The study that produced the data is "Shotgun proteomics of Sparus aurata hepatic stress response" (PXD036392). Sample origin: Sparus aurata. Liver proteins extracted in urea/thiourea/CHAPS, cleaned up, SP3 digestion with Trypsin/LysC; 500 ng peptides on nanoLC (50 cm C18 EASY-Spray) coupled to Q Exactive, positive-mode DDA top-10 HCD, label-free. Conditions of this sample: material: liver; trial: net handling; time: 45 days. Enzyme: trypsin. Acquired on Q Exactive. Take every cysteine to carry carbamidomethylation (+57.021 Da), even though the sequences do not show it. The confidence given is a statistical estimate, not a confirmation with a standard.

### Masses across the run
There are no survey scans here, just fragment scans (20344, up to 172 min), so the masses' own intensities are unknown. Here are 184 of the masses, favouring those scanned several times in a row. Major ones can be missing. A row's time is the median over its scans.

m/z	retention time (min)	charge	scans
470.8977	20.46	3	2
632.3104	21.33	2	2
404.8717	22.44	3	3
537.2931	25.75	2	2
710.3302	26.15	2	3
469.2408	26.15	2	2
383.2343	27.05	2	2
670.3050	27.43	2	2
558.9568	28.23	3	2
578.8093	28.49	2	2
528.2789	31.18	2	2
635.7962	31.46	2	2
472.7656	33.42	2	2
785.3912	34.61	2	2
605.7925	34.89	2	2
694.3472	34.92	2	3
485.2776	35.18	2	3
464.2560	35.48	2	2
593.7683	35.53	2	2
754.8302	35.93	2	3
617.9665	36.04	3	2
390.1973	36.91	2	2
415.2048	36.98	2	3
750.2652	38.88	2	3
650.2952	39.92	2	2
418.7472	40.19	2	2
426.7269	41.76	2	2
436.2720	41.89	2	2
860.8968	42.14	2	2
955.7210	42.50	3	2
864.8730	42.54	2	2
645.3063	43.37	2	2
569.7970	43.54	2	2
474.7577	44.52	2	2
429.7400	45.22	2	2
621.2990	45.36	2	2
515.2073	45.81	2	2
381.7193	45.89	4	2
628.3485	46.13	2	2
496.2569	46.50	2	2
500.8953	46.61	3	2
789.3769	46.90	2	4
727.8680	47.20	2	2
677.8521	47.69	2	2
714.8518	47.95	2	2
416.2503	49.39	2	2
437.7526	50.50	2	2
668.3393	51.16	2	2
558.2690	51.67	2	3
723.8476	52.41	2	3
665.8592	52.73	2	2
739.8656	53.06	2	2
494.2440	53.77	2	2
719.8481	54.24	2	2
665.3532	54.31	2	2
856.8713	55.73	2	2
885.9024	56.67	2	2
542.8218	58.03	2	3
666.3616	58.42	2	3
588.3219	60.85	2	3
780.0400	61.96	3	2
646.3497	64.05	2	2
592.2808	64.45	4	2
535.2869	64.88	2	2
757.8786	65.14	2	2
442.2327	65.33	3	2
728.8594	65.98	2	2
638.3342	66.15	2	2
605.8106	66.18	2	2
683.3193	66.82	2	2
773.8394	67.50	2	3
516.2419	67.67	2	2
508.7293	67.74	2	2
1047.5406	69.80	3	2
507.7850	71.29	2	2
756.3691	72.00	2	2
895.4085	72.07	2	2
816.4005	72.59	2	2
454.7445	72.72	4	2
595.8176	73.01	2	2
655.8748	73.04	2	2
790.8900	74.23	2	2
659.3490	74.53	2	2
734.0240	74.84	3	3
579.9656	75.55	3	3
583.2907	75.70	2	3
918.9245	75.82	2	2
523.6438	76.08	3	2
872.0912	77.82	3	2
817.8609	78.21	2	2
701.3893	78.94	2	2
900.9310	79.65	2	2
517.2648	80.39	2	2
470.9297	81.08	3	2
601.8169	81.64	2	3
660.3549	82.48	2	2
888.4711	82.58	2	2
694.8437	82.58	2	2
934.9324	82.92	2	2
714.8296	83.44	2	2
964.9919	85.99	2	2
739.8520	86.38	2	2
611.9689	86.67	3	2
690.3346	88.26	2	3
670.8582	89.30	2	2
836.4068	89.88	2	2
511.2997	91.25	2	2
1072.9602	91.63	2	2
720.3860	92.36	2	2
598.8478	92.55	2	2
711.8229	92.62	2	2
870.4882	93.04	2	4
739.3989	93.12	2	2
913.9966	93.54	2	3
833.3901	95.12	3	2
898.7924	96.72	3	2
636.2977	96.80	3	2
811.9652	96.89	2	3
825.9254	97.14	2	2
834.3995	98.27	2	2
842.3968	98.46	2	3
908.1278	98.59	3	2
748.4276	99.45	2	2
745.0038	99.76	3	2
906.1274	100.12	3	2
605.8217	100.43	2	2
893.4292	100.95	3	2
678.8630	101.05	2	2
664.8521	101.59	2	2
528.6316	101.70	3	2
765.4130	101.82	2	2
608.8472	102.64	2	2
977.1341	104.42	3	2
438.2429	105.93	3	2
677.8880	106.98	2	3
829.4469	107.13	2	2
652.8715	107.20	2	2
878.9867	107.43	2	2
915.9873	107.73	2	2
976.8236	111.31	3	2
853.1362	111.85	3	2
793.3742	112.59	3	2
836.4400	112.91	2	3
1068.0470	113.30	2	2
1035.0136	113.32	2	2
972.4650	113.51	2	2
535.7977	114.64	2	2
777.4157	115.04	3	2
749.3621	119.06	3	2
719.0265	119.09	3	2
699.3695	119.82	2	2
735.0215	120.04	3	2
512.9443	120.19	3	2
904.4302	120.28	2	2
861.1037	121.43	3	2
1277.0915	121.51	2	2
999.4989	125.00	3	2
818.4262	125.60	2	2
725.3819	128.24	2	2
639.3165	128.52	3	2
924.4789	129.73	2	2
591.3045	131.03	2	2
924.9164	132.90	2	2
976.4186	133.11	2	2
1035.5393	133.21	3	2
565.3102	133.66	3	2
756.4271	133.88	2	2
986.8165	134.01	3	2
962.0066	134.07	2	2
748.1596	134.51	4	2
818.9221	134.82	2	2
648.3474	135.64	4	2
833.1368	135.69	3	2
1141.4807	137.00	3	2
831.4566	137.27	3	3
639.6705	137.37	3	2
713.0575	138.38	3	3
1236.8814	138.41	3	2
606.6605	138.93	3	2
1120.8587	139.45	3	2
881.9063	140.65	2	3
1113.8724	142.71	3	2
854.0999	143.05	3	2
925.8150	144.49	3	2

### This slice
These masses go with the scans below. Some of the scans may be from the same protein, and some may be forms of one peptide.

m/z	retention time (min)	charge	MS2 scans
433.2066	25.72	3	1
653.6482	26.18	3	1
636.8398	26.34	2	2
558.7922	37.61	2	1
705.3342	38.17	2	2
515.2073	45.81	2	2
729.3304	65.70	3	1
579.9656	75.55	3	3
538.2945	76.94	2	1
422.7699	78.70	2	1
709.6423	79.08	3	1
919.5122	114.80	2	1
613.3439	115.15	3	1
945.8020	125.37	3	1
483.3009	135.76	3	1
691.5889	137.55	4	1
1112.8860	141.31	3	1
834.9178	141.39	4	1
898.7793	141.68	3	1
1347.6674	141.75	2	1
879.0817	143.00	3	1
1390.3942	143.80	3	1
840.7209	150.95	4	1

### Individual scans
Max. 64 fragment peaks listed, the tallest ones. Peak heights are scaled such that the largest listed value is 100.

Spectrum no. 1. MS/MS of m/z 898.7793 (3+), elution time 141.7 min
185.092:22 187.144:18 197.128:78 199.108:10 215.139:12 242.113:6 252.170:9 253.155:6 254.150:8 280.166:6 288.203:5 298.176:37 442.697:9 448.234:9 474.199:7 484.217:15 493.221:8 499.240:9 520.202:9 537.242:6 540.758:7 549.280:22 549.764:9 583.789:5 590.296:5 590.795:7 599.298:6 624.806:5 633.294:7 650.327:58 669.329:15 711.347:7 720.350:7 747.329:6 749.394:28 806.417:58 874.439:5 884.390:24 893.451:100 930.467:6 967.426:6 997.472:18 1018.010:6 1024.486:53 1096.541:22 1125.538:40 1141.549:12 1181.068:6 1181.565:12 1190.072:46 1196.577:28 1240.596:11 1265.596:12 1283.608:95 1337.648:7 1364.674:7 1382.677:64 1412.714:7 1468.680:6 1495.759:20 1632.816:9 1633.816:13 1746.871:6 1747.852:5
Assignment: LTTPSYGDLNHLVSATMSGVTTCLR, very high
Source protein: Tubulin beta chain (A0A671YHJ9)
Peak assignments:
* 288.203 = y2
* 448.234 = y3
* 549.280 = y4
* 650.327 = y5
* 749.394 = y6
* 806.417 = y7
* 893.451 = y8
* 1024.486 = y9
* 1125.538 = y10
* 1196.577 = y11
* 1283.608 = y12
* 1382.677 = y13
* 1495.759 = y14
* 1632.816 = y15
* 1746.871 = y16
* 930.467 = y17(2+)
* 1141.549 = y21(2+)
* 1190.072 = y22(2+)
* 1240.596 = y23(2+)
* 215.139 = b2
* 720.350 = b7
* 1265.596 = y12-H2O
* 1364.674 = y13-H2O
* 1181.068 = y22-H2O(2+)
* 197.128 = b2-H2O
* 298.176 = b3-H2O
* 1181.565 = b11-H2O
* 187.144 = a2
* 185.092 = int PS
* 199.108 = int TP
* 520.202 = int PSYGD
* 1633.816 = y15 13C

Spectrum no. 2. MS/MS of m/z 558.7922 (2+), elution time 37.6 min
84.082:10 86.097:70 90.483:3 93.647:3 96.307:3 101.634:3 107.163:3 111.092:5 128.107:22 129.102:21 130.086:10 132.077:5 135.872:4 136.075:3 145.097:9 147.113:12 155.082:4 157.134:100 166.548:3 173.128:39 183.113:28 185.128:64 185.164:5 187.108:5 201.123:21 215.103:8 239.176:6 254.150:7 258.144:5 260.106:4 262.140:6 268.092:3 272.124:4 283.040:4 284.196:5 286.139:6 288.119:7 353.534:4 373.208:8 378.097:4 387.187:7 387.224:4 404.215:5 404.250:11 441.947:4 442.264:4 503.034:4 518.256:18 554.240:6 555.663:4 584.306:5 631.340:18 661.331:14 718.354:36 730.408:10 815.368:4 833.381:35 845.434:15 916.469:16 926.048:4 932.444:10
Assignment: ALVDGPCTGVK, very high
Source protein: Large ribosomal subunit protein eL14 (RPL14, A0A671UJY1)
Peak assignments:
* 147.113 = y1
* 404.250 = y4
* 661.331 = y6
* 718.354 = y7
* 833.381 = y8
* 932.444 = y9
* 185.128 = b2
* 284.196 = b3
* 129.102 = y1-H2O
* 130.086 = y1-NH3
* 387.224 = y4-NH3
* 815.368 = y8-H2O
* 157.134 = a2
* 155.082 = int GP
* 187.108 = int VD-CO
* 215.103 = int VD
* 258.144 = int TGV
* 272.124 = int VDG
* 84.082 = imm(K-NH3)
* 86.097 = imm(L/I)

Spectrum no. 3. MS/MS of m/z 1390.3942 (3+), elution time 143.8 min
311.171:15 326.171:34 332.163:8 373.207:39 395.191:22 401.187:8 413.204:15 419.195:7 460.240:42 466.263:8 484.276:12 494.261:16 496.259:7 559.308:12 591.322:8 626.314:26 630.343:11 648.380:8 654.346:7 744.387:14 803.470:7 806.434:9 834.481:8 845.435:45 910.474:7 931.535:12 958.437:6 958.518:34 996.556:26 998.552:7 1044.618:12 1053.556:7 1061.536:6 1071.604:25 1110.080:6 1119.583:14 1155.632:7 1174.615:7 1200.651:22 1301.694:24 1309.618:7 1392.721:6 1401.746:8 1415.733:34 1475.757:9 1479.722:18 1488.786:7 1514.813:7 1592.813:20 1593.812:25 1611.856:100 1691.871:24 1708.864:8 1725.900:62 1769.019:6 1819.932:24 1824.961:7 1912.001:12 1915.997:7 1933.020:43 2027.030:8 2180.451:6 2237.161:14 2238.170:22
Assignment: unidentified

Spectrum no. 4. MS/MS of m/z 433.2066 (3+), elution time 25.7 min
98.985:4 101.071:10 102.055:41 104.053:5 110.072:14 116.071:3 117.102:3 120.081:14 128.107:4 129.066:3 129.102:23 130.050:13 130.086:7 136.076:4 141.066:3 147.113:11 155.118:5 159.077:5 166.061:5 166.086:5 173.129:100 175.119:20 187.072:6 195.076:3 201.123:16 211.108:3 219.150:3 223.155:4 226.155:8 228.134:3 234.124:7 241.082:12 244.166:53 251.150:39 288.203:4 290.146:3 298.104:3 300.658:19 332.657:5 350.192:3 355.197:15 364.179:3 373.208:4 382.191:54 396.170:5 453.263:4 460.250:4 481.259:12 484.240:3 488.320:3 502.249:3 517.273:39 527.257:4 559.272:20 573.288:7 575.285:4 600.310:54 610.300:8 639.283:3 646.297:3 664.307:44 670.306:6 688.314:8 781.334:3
Assignment: LHMVEEGEEPK, very high
Source protein: Scinderin like b (scinlb, A0A671XSL8)
Peak assignments:
* 147.113 = y1
* 244.166 = y2
* 373.208 = y3
* 502.249 = y4
* 559.272 = y5
* 688.314 = y6
* 251.150 = b2
* 382.191 = b3
* 481.259 = b4
* 610.300 = b5
* 129.102 = y1-H2O
* 130.086 = y1-NH3
* 226.155 = y2-H2O
* 355.197 = y3-H2O
* 484.240 = y4-H2O
* 670.306 = y6-H2O
* 364.179 = b3-H2O
* 223.155 = a2
* 453.263 = a4
* 102.055 = imm(E)
* 104.053 = imm(M)
* 110.072 = imm(H)

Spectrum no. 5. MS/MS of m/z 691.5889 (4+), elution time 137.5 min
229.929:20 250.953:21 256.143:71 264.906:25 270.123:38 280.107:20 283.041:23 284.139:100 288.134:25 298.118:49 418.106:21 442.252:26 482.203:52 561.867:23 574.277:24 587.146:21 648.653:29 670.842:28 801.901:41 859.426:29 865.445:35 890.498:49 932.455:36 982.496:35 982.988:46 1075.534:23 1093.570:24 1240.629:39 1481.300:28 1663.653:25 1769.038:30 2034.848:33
Assignment: EWTTPWVFNPQHFLDQNSNFKK, low
Source protein: Cytochrome P450, family 2, subfamily Y, polypeptide 3 (LOC115575969, A0A671WT51), if the peptide is right
Peak assignments:
* 865.445 = y7
* 1093.570 = y9
* 1240.629 = y10
* 801.901 = y13(2+)
* 932.455 = y15(2+)
* 1075.534 = y9-H2O
* 298.118 = b2-H2O
* 288.134 = a2

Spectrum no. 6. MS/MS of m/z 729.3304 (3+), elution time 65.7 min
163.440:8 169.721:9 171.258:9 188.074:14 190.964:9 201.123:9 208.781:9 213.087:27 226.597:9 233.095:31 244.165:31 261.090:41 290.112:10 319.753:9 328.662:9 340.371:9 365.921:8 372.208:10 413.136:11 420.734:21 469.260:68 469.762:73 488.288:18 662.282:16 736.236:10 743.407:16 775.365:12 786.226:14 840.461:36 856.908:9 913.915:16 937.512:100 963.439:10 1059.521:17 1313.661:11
Assignment: MEVDYSSTVDQRLPECEK, high
Source protein: Proteasome 26S subunit, non-ATPase 12 (PSMD12, A0A671ULZ7)
Peak assignments:
* 662.282 = y5
* 775.365 = y6
* 1059.521 = y8
* 913.915 = y15(2+)
* 963.439 = y16(2+)
* 261.090 = b2
* 233.095 = a2
Probable co-eluting peptide: GSYPDPPPSAPFPK (2+), giving y2 244.165, y4 488.288, y7 743.407, y8 840.461, y9 937.512

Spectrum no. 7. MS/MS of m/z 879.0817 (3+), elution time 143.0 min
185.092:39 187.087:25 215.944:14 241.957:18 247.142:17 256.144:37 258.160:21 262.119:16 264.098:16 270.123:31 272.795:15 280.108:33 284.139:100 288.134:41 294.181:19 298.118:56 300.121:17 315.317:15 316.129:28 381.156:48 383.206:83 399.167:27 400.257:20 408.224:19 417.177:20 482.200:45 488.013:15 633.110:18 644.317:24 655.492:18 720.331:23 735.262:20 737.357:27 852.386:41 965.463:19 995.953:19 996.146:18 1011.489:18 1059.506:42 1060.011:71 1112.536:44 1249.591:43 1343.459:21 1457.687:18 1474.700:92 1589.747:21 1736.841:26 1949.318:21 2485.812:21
Assignment: EWTTPWVFNPQHFLDQNSNFK, very high
Source protein: Cytochrome P450, family 2, subfamily Y, polypeptide 3 (LOC115575969, A0A671WT51)
Peak assignments:
* 294.181 = y2
* 408.224 = y3
* 737.357 = y6
* 852.386 = y7
* 965.463 = y8
* 1112.536 = y9
* 1249.591 = y10
* 1474.700 = y12
* 1059.506 = y17(2+)
* 316.129 = b2
* 417.177 = b3
* 720.331 = y6-NH3
* 1457.687 = y12-NH3
* 298.118 = b2-H2O
* 399.167 = b3-H2O
* 288.134 = a2
* 383.206 = int PWV
* 644.317 = int PWVFN
* 1060.011 = y17(2+) 13C

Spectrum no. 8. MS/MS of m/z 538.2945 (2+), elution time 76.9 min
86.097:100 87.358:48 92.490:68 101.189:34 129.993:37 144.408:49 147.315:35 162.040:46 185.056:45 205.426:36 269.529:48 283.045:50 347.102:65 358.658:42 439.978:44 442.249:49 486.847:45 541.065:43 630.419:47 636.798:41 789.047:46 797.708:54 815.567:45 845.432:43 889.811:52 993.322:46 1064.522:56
Assignment: CDAVGISLIK, low
Source protein: Glycerol-3-phosphate dehydrogenase [NAD(+)] (GPD1, A0A671W6R1), if the peptide is right
Peak assignments:
* 630.419 = y6
* 347.102 = b3
* 86.097 = imm(L/I)

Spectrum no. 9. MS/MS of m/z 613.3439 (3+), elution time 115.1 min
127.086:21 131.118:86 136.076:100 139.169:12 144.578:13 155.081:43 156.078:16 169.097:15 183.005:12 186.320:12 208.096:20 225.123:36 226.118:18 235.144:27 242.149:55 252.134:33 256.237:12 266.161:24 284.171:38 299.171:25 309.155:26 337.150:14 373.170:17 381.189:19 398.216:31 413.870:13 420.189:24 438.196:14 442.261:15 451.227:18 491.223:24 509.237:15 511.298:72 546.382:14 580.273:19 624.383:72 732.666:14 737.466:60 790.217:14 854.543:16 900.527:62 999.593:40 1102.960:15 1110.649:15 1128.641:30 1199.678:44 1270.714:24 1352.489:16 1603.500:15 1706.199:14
Assignment: LQGPATAAEVYLILNHK, very high
Source protein: Glycerol-3-phosphate dehydrogenase [NAD(+)] (GPD1, A0A671W6R1)
Peak assignments:
* 284.171 = y2
* 398.216 = y3
* 511.298 = y4
* 624.383 = y5
* 737.466 = y6
* 900.527 = y7
* 999.593 = y8
* 1128.641 = y9
* 1199.678 = y10
* 1270.714 = y11
* 242.149 = b2
* 299.171 = b3
* 266.161 = y2-H2O
* 381.189 = y3-NH3
* 225.123 = b2-NH3
* 127.086 = int GP-CO
* 155.081 = int GP
* 169.097 = int PA
* 226.118 = int GPA
* 373.170 = int TAAE
* 136.076 = imm(Y)

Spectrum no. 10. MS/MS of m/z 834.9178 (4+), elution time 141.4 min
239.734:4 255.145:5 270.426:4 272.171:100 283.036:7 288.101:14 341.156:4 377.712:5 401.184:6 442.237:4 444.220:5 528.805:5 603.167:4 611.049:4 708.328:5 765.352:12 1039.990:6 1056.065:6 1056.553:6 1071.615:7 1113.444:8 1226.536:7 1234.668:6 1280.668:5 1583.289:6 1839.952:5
Assignment: (+42.01)-MNLTAENHCIPLSDGNRIPLLGLGTYGDPR, high
Source protein: NADP-dependent oxidoreductase domain-containing protein (LOC115587196, A0A671YX22)
Peak assignments:
* 272.171 = y2
* 444.220 = y4
* 708.328 = y6
* 765.352 = y7
* 1056.065 = y20(2+)
* 288.101 = b2
* 401.184 = b3
* 1113.444 = b9
* 1226.536 = b10
* 1039.990 = b18(2+)
* 255.145 = y2-NH3

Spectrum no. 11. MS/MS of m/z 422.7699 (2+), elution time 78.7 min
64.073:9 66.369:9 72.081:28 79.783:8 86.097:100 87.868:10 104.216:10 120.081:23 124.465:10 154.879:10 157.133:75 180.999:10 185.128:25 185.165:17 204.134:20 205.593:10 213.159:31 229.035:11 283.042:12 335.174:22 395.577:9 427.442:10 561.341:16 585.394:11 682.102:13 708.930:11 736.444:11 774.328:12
Assignment: ALVLIMGK, very high
Source protein: Profilin (PFN2, A0A671ULP2)
Peak assignments:
* 204.134 = y2
* 335.174 = y3
* 561.341 = y5
* 185.128 = b2
* 157.133 = a2
* 185.165 = int LV-CO
* 213.159 = int LV
* 72.081 = imm(V)
* 86.097 = imm(L/I)

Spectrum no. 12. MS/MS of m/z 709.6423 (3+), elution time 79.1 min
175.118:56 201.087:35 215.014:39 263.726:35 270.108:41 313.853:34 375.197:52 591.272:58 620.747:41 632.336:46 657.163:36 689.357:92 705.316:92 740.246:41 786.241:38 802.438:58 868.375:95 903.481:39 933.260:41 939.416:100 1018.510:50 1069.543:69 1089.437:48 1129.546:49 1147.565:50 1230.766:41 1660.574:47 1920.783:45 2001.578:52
Assignment: SPGDPYLEDDVAYNSEAER, high
Source protein: Metalloendopeptidase (LOC115586111, A0A671X9Q6)
Peak assignments:
* 175.118 = y1
* 375.197 = y3
* 591.272 = y5
* 705.316 = y6
* 868.375 = y7
* 939.416 = y8
* 1089.437 = b10
* 270.108 = int PGD

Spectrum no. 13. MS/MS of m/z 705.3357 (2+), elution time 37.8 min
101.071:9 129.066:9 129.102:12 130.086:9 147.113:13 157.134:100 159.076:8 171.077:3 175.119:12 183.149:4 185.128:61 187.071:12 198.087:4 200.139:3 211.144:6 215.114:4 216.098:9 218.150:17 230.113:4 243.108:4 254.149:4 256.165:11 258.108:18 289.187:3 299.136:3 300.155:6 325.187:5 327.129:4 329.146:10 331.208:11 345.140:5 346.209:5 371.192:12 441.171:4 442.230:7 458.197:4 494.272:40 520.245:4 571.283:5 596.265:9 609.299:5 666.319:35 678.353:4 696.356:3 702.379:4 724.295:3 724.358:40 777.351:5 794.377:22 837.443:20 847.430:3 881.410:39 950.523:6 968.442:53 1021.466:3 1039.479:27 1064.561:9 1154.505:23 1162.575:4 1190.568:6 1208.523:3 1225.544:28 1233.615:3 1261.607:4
Assignment: AIADASSQGDYGVR, very high
Source protein: 15-hydroxyprostaglandin dehydrogenase [NAD(+)] (hpgd, A0A671U0X7)
Peak assignments:
* 175.119 = y1
* 331.208 = y3
* 494.272 = y4
* 609.299 = y5
* 666.319 = y6
* 794.377 = y7
* 881.410 = y8
* 968.442 = y9
* 1039.479 = y10
* 520.245 = y10(2+)
* 1154.505 = y11
* 1225.544 = y12
* 185.128 = b2
* 256.165 = b3
* 371.192 = b4
* 442.230 = b5
* 777.351 = y7-NH3
* 1021.466 = y10-H2O
* 1208.523 = y12-NH3
* 157.134 = a2
* 159.076 = int AS
* 187.071 = int AD
* 198.087 = int SQ-H2O
* 216.098 = int SQ
* 258.108 = int ADA
* 300.155 = int IAD
* 345.140 = int ADAS
* 101.071 = imm(Q)

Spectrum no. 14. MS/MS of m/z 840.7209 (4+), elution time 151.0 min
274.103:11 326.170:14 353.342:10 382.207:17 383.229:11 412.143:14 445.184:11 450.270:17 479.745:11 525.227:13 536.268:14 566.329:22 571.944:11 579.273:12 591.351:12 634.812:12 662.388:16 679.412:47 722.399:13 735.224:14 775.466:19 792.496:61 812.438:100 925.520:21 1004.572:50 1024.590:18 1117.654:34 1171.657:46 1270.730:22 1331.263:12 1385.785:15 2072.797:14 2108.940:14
Assignment: LPANVLAIPDLVEASSSADILVFVIPHQFVGK, high
Source protein: Glycerol-3-phosphate dehydrogenase [NAD(+)] (GPD1, A0A671W6R1)
Peak assignments:
* 450.270 = y4
* 812.438 = y7
* 925.520 = y8
* 1024.590 = y9
* 1171.657 = y10
* 1270.730 = y11
* 679.412 = b7
* 792.496 = b8
* 1004.572 = b10
* 1117.654 = b11
* 591.351 = b6-NH3
* 662.388 = b7-NH3
* 775.466 = b8-NH3
* 274.103 = int SAD
* 326.170 = int IPD
* 382.207 = int PANV
* 566.329 = int PANVLA

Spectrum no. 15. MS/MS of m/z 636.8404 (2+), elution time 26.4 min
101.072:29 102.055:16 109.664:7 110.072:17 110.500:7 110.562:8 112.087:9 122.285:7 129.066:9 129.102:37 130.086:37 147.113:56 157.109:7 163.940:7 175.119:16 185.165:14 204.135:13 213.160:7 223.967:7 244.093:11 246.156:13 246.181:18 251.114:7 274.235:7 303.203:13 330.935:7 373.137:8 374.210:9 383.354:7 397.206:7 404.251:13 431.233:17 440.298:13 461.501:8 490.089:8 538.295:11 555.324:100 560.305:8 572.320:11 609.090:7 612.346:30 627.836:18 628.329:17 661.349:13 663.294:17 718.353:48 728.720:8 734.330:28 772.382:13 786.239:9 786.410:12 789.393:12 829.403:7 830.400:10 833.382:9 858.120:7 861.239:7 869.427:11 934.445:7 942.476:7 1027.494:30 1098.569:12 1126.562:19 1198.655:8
Relative to scan 2, the neutral mass is about 156.10 Da heavier. Shared peaks include that scan's y1, y4, y7 and y8. Shifted by that mass: that scan's b3 to 440.298 (b4 here).
Assignment: RALVDGPCTGVK, very high
Source protein: Large ribosomal subunit protein eL14 (RPL14, A0A671UJY1)
Peak assignments:
* 147.113 = y1
* 246.181 = y2
* 303.203 = y3
* 404.251 = y4
* 718.353 = y7
* 833.382 = y8
* 440.298 = b4
* 555.324 = b5
* 612.346 = b6
* 869.427 = b8
* 1027.494 = b10
* 1126.562 = b11
* 129.102 = y1-H2O
* 130.086 = y1-NH3
* 1098.569 = y11-H2O
* 538.295 = b5-NH3
* 627.836 = precursor-H2O(2+)
* 628.329 = precursor-NH3(2+)
* 185.165 = int LV-CO
* 213.160 = int LV
* 112.087 = imm(R-NH3)

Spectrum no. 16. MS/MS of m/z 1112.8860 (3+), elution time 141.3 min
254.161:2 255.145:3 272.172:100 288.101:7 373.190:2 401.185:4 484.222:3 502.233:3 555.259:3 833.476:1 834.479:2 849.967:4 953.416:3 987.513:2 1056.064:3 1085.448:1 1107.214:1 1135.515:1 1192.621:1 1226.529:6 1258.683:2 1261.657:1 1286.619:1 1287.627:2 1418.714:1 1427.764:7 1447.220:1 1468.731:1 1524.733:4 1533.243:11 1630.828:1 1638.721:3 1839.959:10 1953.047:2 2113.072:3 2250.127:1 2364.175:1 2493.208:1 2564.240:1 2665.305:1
The same neutral mass as scan 10, in a different charge state and at about the same time. Recurring here: scan 10's b2, b3, b10, y2 and y20(2+).
Assignment: (+42.01)-MNLTAENHCIPLSDGNRIPLLGLGTYGDPR, high
Source protein: NADP-dependent oxidoreductase domain-containing protein (LOC115587196, A0A671YX22)
Peak assignments:
* 272.172 = y2
* 1258.683 = y12
* 849.967 = y16(2+)
* 1056.064 = y20(2+)
* 1192.621 = y22(2+)
* 1468.731 = y27(2+)
* 288.101 = b2
* 401.185 = b3
* 502.233 = b4
* 953.416 = b8
* 1226.529 = b10
* 1638.721 = b14
* 1447.220 = b26(2+)
* 1533.243 = b28(2+)
* 254.161 = y2-H2O
* 255.145 = y2-NH3
* 484.222 = b4-H2O
* 555.259 = b5-H2O
* 1524.733 = b28-NH3(2+)
* 373.190 = a3
* 1107.214 = precursor-NH3(3+)

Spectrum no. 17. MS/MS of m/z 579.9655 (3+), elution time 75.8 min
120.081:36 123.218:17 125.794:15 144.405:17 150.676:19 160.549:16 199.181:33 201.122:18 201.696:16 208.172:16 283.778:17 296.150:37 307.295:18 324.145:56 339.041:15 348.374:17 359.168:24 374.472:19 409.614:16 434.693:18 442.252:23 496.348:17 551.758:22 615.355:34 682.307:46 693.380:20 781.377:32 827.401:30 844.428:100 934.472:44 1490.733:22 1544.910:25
Assignment: HWPFNVINDNTRPK, high
Source protein: Heat shock protein 8 (HSPA8, A0A671U983)
Peak assignments:
* 615.355 = y5
* 844.428 = y7
* 324.145 = b2
* 682.307 = b5
* 781.377 = b6
* 827.401 = y7-NH3
* 296.150 = a2
* 359.168 = int PFN
* 120.081 = imm(F)

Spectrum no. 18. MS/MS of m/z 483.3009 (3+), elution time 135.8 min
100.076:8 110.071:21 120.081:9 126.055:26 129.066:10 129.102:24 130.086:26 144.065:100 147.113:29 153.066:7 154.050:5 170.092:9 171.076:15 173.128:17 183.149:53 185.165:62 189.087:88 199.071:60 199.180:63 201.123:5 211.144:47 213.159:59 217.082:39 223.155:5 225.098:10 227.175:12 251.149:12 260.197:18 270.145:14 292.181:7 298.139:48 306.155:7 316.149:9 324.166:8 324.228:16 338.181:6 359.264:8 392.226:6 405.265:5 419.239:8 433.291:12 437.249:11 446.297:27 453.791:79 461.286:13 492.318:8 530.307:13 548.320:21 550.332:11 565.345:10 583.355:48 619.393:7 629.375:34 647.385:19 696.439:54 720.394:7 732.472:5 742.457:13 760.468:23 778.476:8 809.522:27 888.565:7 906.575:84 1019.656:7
Assignment: DTVIIPLLHSVLK, very high
Source protein: a variant or close relative of Cytochrome P450, family 2, subfamily Y, polypeptide 3 (LOC115575969, A0A671WT51)
Peak assignments:
* 147.113 = y1
* 260.197 = y2
* 359.264 = y3
* 446.297 = y4
* 583.355 = y5
* 292.181 = y5(2+)
* 696.439 = y6
* 809.522 = y7
* 405.265 = y7(2+)
* 906.575 = y8
* 453.791 = y8(2+)
* 1019.656 = y9
* 217.082 = b2
* 316.149 = b3
* 129.102 = y1-H2O
* 130.086 = y1-NH3
* 565.345 = y5-H2O
* 888.565 = y8-H2O
* 199.071 = b2-H2O
* 298.139 = b3-H2O
* 189.087 = a2
* 173.128 = int TV-CO
* 183.149 = int IP-CO
* 185.165 = int VI-CO
* 199.180 = int II-CO
* 201.123 = int TV
* 211.144 = int IP
* 213.159 = int VI
* 223.155 = int LH-CO
* 225.098 = int HS
* 227.175 = int II
* 251.149 = int LH
* 306.155 = int HSV-H2O
* 324.166 = int HSV
* 324.228 = int IIP
* 338.181 = int LHS
* 437.249 = int LHSV
* 461.286 = int PLLH
* 548.320 = int PLLHS
* 647.385 = int PLLHSV
* 110.071 = imm(H)

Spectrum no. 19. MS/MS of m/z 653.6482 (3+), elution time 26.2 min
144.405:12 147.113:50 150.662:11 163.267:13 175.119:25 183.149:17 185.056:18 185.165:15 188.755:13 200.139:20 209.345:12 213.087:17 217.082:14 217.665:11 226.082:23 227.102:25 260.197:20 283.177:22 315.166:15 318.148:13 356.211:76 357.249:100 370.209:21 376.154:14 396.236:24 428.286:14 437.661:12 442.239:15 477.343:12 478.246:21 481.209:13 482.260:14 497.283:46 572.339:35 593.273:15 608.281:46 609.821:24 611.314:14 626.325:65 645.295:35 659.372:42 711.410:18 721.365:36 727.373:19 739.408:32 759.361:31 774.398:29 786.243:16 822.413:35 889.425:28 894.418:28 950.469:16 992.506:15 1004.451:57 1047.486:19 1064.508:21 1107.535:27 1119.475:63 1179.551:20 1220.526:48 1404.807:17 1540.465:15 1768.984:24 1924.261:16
Assignment: RKPDEITDDDDSGSAPLK, very high
Source protein: Basigin (BSG, A0A671UCS6)
Peak assignments:
* 147.113 = y1
* 260.197 = y2
* 357.249 = y3
* 428.286 = y4
* 572.339 = y6
* 659.372 = y7
* 774.398 = y8
* 889.425 = y9
* 1004.451 = y10
* 1119.475 = y11
* 1220.526 = y12
* 497.283 = b4
* 626.325 = b5
* 739.408 = b6
* 370.209 = b6(2+)
* 478.246 = b8(2+)
* 593.273 = b10(2+)
* 711.410 = a6
* 213.087 = int PD
* 217.082 = int TD

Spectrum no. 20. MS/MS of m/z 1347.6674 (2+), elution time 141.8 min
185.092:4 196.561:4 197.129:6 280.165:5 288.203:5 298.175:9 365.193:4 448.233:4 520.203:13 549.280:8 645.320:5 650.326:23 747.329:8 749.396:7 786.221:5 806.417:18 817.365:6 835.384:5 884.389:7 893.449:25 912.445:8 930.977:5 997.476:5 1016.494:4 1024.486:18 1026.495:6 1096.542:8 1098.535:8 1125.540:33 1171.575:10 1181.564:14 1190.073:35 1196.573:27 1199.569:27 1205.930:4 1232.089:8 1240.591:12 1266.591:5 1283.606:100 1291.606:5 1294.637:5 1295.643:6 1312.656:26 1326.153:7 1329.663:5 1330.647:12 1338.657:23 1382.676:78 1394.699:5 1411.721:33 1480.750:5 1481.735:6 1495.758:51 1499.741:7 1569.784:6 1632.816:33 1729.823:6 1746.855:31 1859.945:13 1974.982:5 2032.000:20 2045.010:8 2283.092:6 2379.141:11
Same neutral mass as scan 1, at another charge and at about the same time. The peaks in common include scan 1's y11, y12, y13, y14, y15, y16, y22(2+) and y23(2+).
Assignment: LTTPSYGDLNHLVSATMSGVTTCLR, very high
Source protein: Tubulin beta chain (A0A671YHJ9)
Peak assignments:
* 288.203 = y2
* 448.233 = y3
* 549.280 = y4
* 650.326 = y5
* 749.396 = y6
* 806.417 = y7
* 893.449 = y8
* 1024.486 = y9
* 1125.540 = y10
* 1196.573 = y11
* 1283.606 = y12
* 1382.676 = y13
* 1495.758 = y14
* 1632.816 = y15
* 1746.855 = y16
* 1859.945 = y17
* 1974.982 = y18
* 2032.000 = y19
* 1016.494 = y19(2+)
* 2379.141 = y22
* 1190.073 = y22(2+)
* 1240.591 = y23(2+)
* 835.384 = b8
* 1199.569 = b11
* 1312.656 = b12
* 1411.721 = b13
* 1569.784 = b15
* 2045.010 = b20
* 1266.591 = y12-NH3
* 1729.823 = y16-NH3
* 1232.089 = y23-NH3(2+)
* 197.129 = b2-H2O
* 298.175 = b3-H2O
* 645.320 = b6-H2O
* 817.365 = b8-H2O
* 1181.564 = b11-H2O
* 1294.637 = b12-H2O
* 1394.699 = b13-NH3
* 1480.750 = b14-H2O
* 1481.735 = b14-NH3
* 1171.575 = a11
* 1338.657 = precursor-H2O(2+)
* 185.092 = int PS
* 365.193 = int LNH
* 520.203 = int PSYGD
* 1295.643 = b12-H2O 13C

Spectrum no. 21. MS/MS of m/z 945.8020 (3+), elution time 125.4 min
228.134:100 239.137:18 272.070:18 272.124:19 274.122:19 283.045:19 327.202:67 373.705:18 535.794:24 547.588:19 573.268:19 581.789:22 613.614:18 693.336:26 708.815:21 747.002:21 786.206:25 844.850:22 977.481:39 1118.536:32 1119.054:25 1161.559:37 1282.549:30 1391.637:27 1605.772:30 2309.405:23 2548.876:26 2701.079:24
Assignment: INVLCPAFVDTPLLHSVEHEDNMGK, low
Source protein: 15-hydroxyprostaglandin dehydrogenase [NAD(+)] (hpgd, A0A671U0X7), if the peptide is right
Peak assignments:
* 1282.549 = y11
* 1605.772 = y14
* 1118.536 = y20(2+)
* 228.134 = b2
* 327.202 = b3

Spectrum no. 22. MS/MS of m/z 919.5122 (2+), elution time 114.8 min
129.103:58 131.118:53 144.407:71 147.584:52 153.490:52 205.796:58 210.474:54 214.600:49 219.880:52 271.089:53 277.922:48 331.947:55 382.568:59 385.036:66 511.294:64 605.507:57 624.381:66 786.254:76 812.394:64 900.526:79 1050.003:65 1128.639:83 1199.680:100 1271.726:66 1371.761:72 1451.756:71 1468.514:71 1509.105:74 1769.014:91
Same neutral mass as scan 9, at another charge and at about the same time. The peaks in common include scan 9's y4, y5, y7, y9 and y10.
Assignment: LQGPATAAEVYLILNHK, high
Source protein: Glycerol-3-phosphate dehydrogenase [NAD(+)] (GPD1, A0A671W6R1)
Peak assignments:
* 511.294 = y4
* 624.381 = y5
* 900.526 = y7
* 1128.639 = y9
* 1199.680 = y10
* 1371.761 = y12
* 129.103 = y1-H2O

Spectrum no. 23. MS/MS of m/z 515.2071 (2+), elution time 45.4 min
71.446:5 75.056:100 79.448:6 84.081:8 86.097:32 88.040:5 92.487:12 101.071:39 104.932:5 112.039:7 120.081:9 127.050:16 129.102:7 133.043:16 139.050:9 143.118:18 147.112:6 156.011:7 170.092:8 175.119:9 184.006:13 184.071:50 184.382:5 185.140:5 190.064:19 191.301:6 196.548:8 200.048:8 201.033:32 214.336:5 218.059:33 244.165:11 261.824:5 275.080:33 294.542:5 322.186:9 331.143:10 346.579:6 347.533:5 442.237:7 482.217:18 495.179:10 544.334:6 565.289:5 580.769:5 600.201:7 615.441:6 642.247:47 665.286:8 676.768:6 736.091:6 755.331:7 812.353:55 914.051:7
Assignment: GCGLCCRF, low / GCGICCRF, low
Source protein: Hepcidin-like (LOC115567001, A0A671WFX4)
Peak assignments (top candidate):
* 322.186 = y2
* 482.217 = y3
* 642.247 = y4
* 755.331 = y5
* 812.353 = y6
* 218.059 = b2
* 275.080 = b3
* 200.048 = b2-H2O
* 190.064 = a2
* 331.143 = int CGL
* 86.097 = imm(L/I)
* 120.081 = imm(F)
* 133.043 = imm(C(cam))

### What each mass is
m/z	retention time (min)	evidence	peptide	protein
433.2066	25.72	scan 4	LHMVEEGEEPK	scinlb
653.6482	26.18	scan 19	RKPDEITDDDDSGSAPLK	BSG
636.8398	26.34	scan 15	RALVDGPCTGVK	RPL14
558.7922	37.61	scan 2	ALVDGPCTGVK	RPL14
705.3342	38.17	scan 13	AIADASSQGDYGVR	hpgd
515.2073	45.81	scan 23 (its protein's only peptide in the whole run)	GCGLCCRF (I or L uncertain)	Hepcidin-like (A0A671WFX4) (rests on one peptide)
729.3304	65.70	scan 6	MEVDYSSTVDQRLPECEK	PSMD12
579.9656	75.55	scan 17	HWPFNVINDNTRPK	HSPA8
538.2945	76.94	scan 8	CDAVGISLIK (uncertain)	GPD1, if the peptide is right
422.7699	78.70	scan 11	ALVLIMGK	PFN2
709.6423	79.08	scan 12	SPGDPYLEDDVAYNSEAER	Metalloendopeptidase (A0A671X9Q6)
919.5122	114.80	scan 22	LQGPATAAEVYLILNHK	GPD1
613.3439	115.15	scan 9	LQGPATAAEVYLILNHK	GPD1
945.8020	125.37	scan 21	INVLCPAFVDTPLLHSVEHEDNMGK (uncertain)	hpgd, if the peptide is right
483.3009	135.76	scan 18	DTVIIPLLHSVLK	a variant or close relative of Cytochrome P450, family 2, subfamily Y, polypeptide 3 (A0A671WT51)
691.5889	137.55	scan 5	EWTTPWVFNPQHFLDQNSNFKK (uncertain)	Cytochrome P450, family 2, subfamily Y, polypeptide 3 (A0A671WT51), if the peptide is right
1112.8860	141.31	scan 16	(+42.01)-MNLTAENHCIPLSDGNRIPLLGLGTYGDPR	NADP-dependent oxidoreductase domain-containing protein (A0A671YX22)
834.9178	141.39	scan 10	(+42.01)-MNLTAENHCIPLSDGNRIPLLGLGTYGDPR	NADP-dependent oxidoreductase domain-containing protein (A0A671YX22)
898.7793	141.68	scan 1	LTTPSYGDLNHLVSATMSGVTTCLR	Tubulin beta chain (A0A671YHJ9)
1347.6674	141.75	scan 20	LTTPSYGDLNHLVSATMSGVTTCLR	Tubulin beta chain (A0A671YHJ9)
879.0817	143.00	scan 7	EWTTPWVFNPQHFLDQNSNFK	Cytochrome P450, family 2, subfamily Y, polypeptide 3 (A0A671WT51)
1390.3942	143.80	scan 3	unlabelled	-
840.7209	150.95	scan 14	LPANVLAIPDLVEASSSADILVFVIPHQFVGK	GPD1

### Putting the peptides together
- Scans 2 and 15: 2 peptides of Large ribosomal subunit protein eL14 (RPL14, A0A671UJY1). These scans cover residues 35-46 of its 137 residues.
- Scans 7 and 18: 2 peptides of Cytochrome P450, family 2, subfamily Y, polypeptide 3 (LOC115575969, A0A671WT51) or of its close relatives. Scan 5 may belong here too.
- Scans 9, 14 and 22: 2 peptides of Glycerol-3-phosphate dehydrogenase [NAD(+)] (GPD1, A0A671W6R1). These scans cover residues 70-101 and 299-315 of its 351 residues. Scan 8 may belong here too.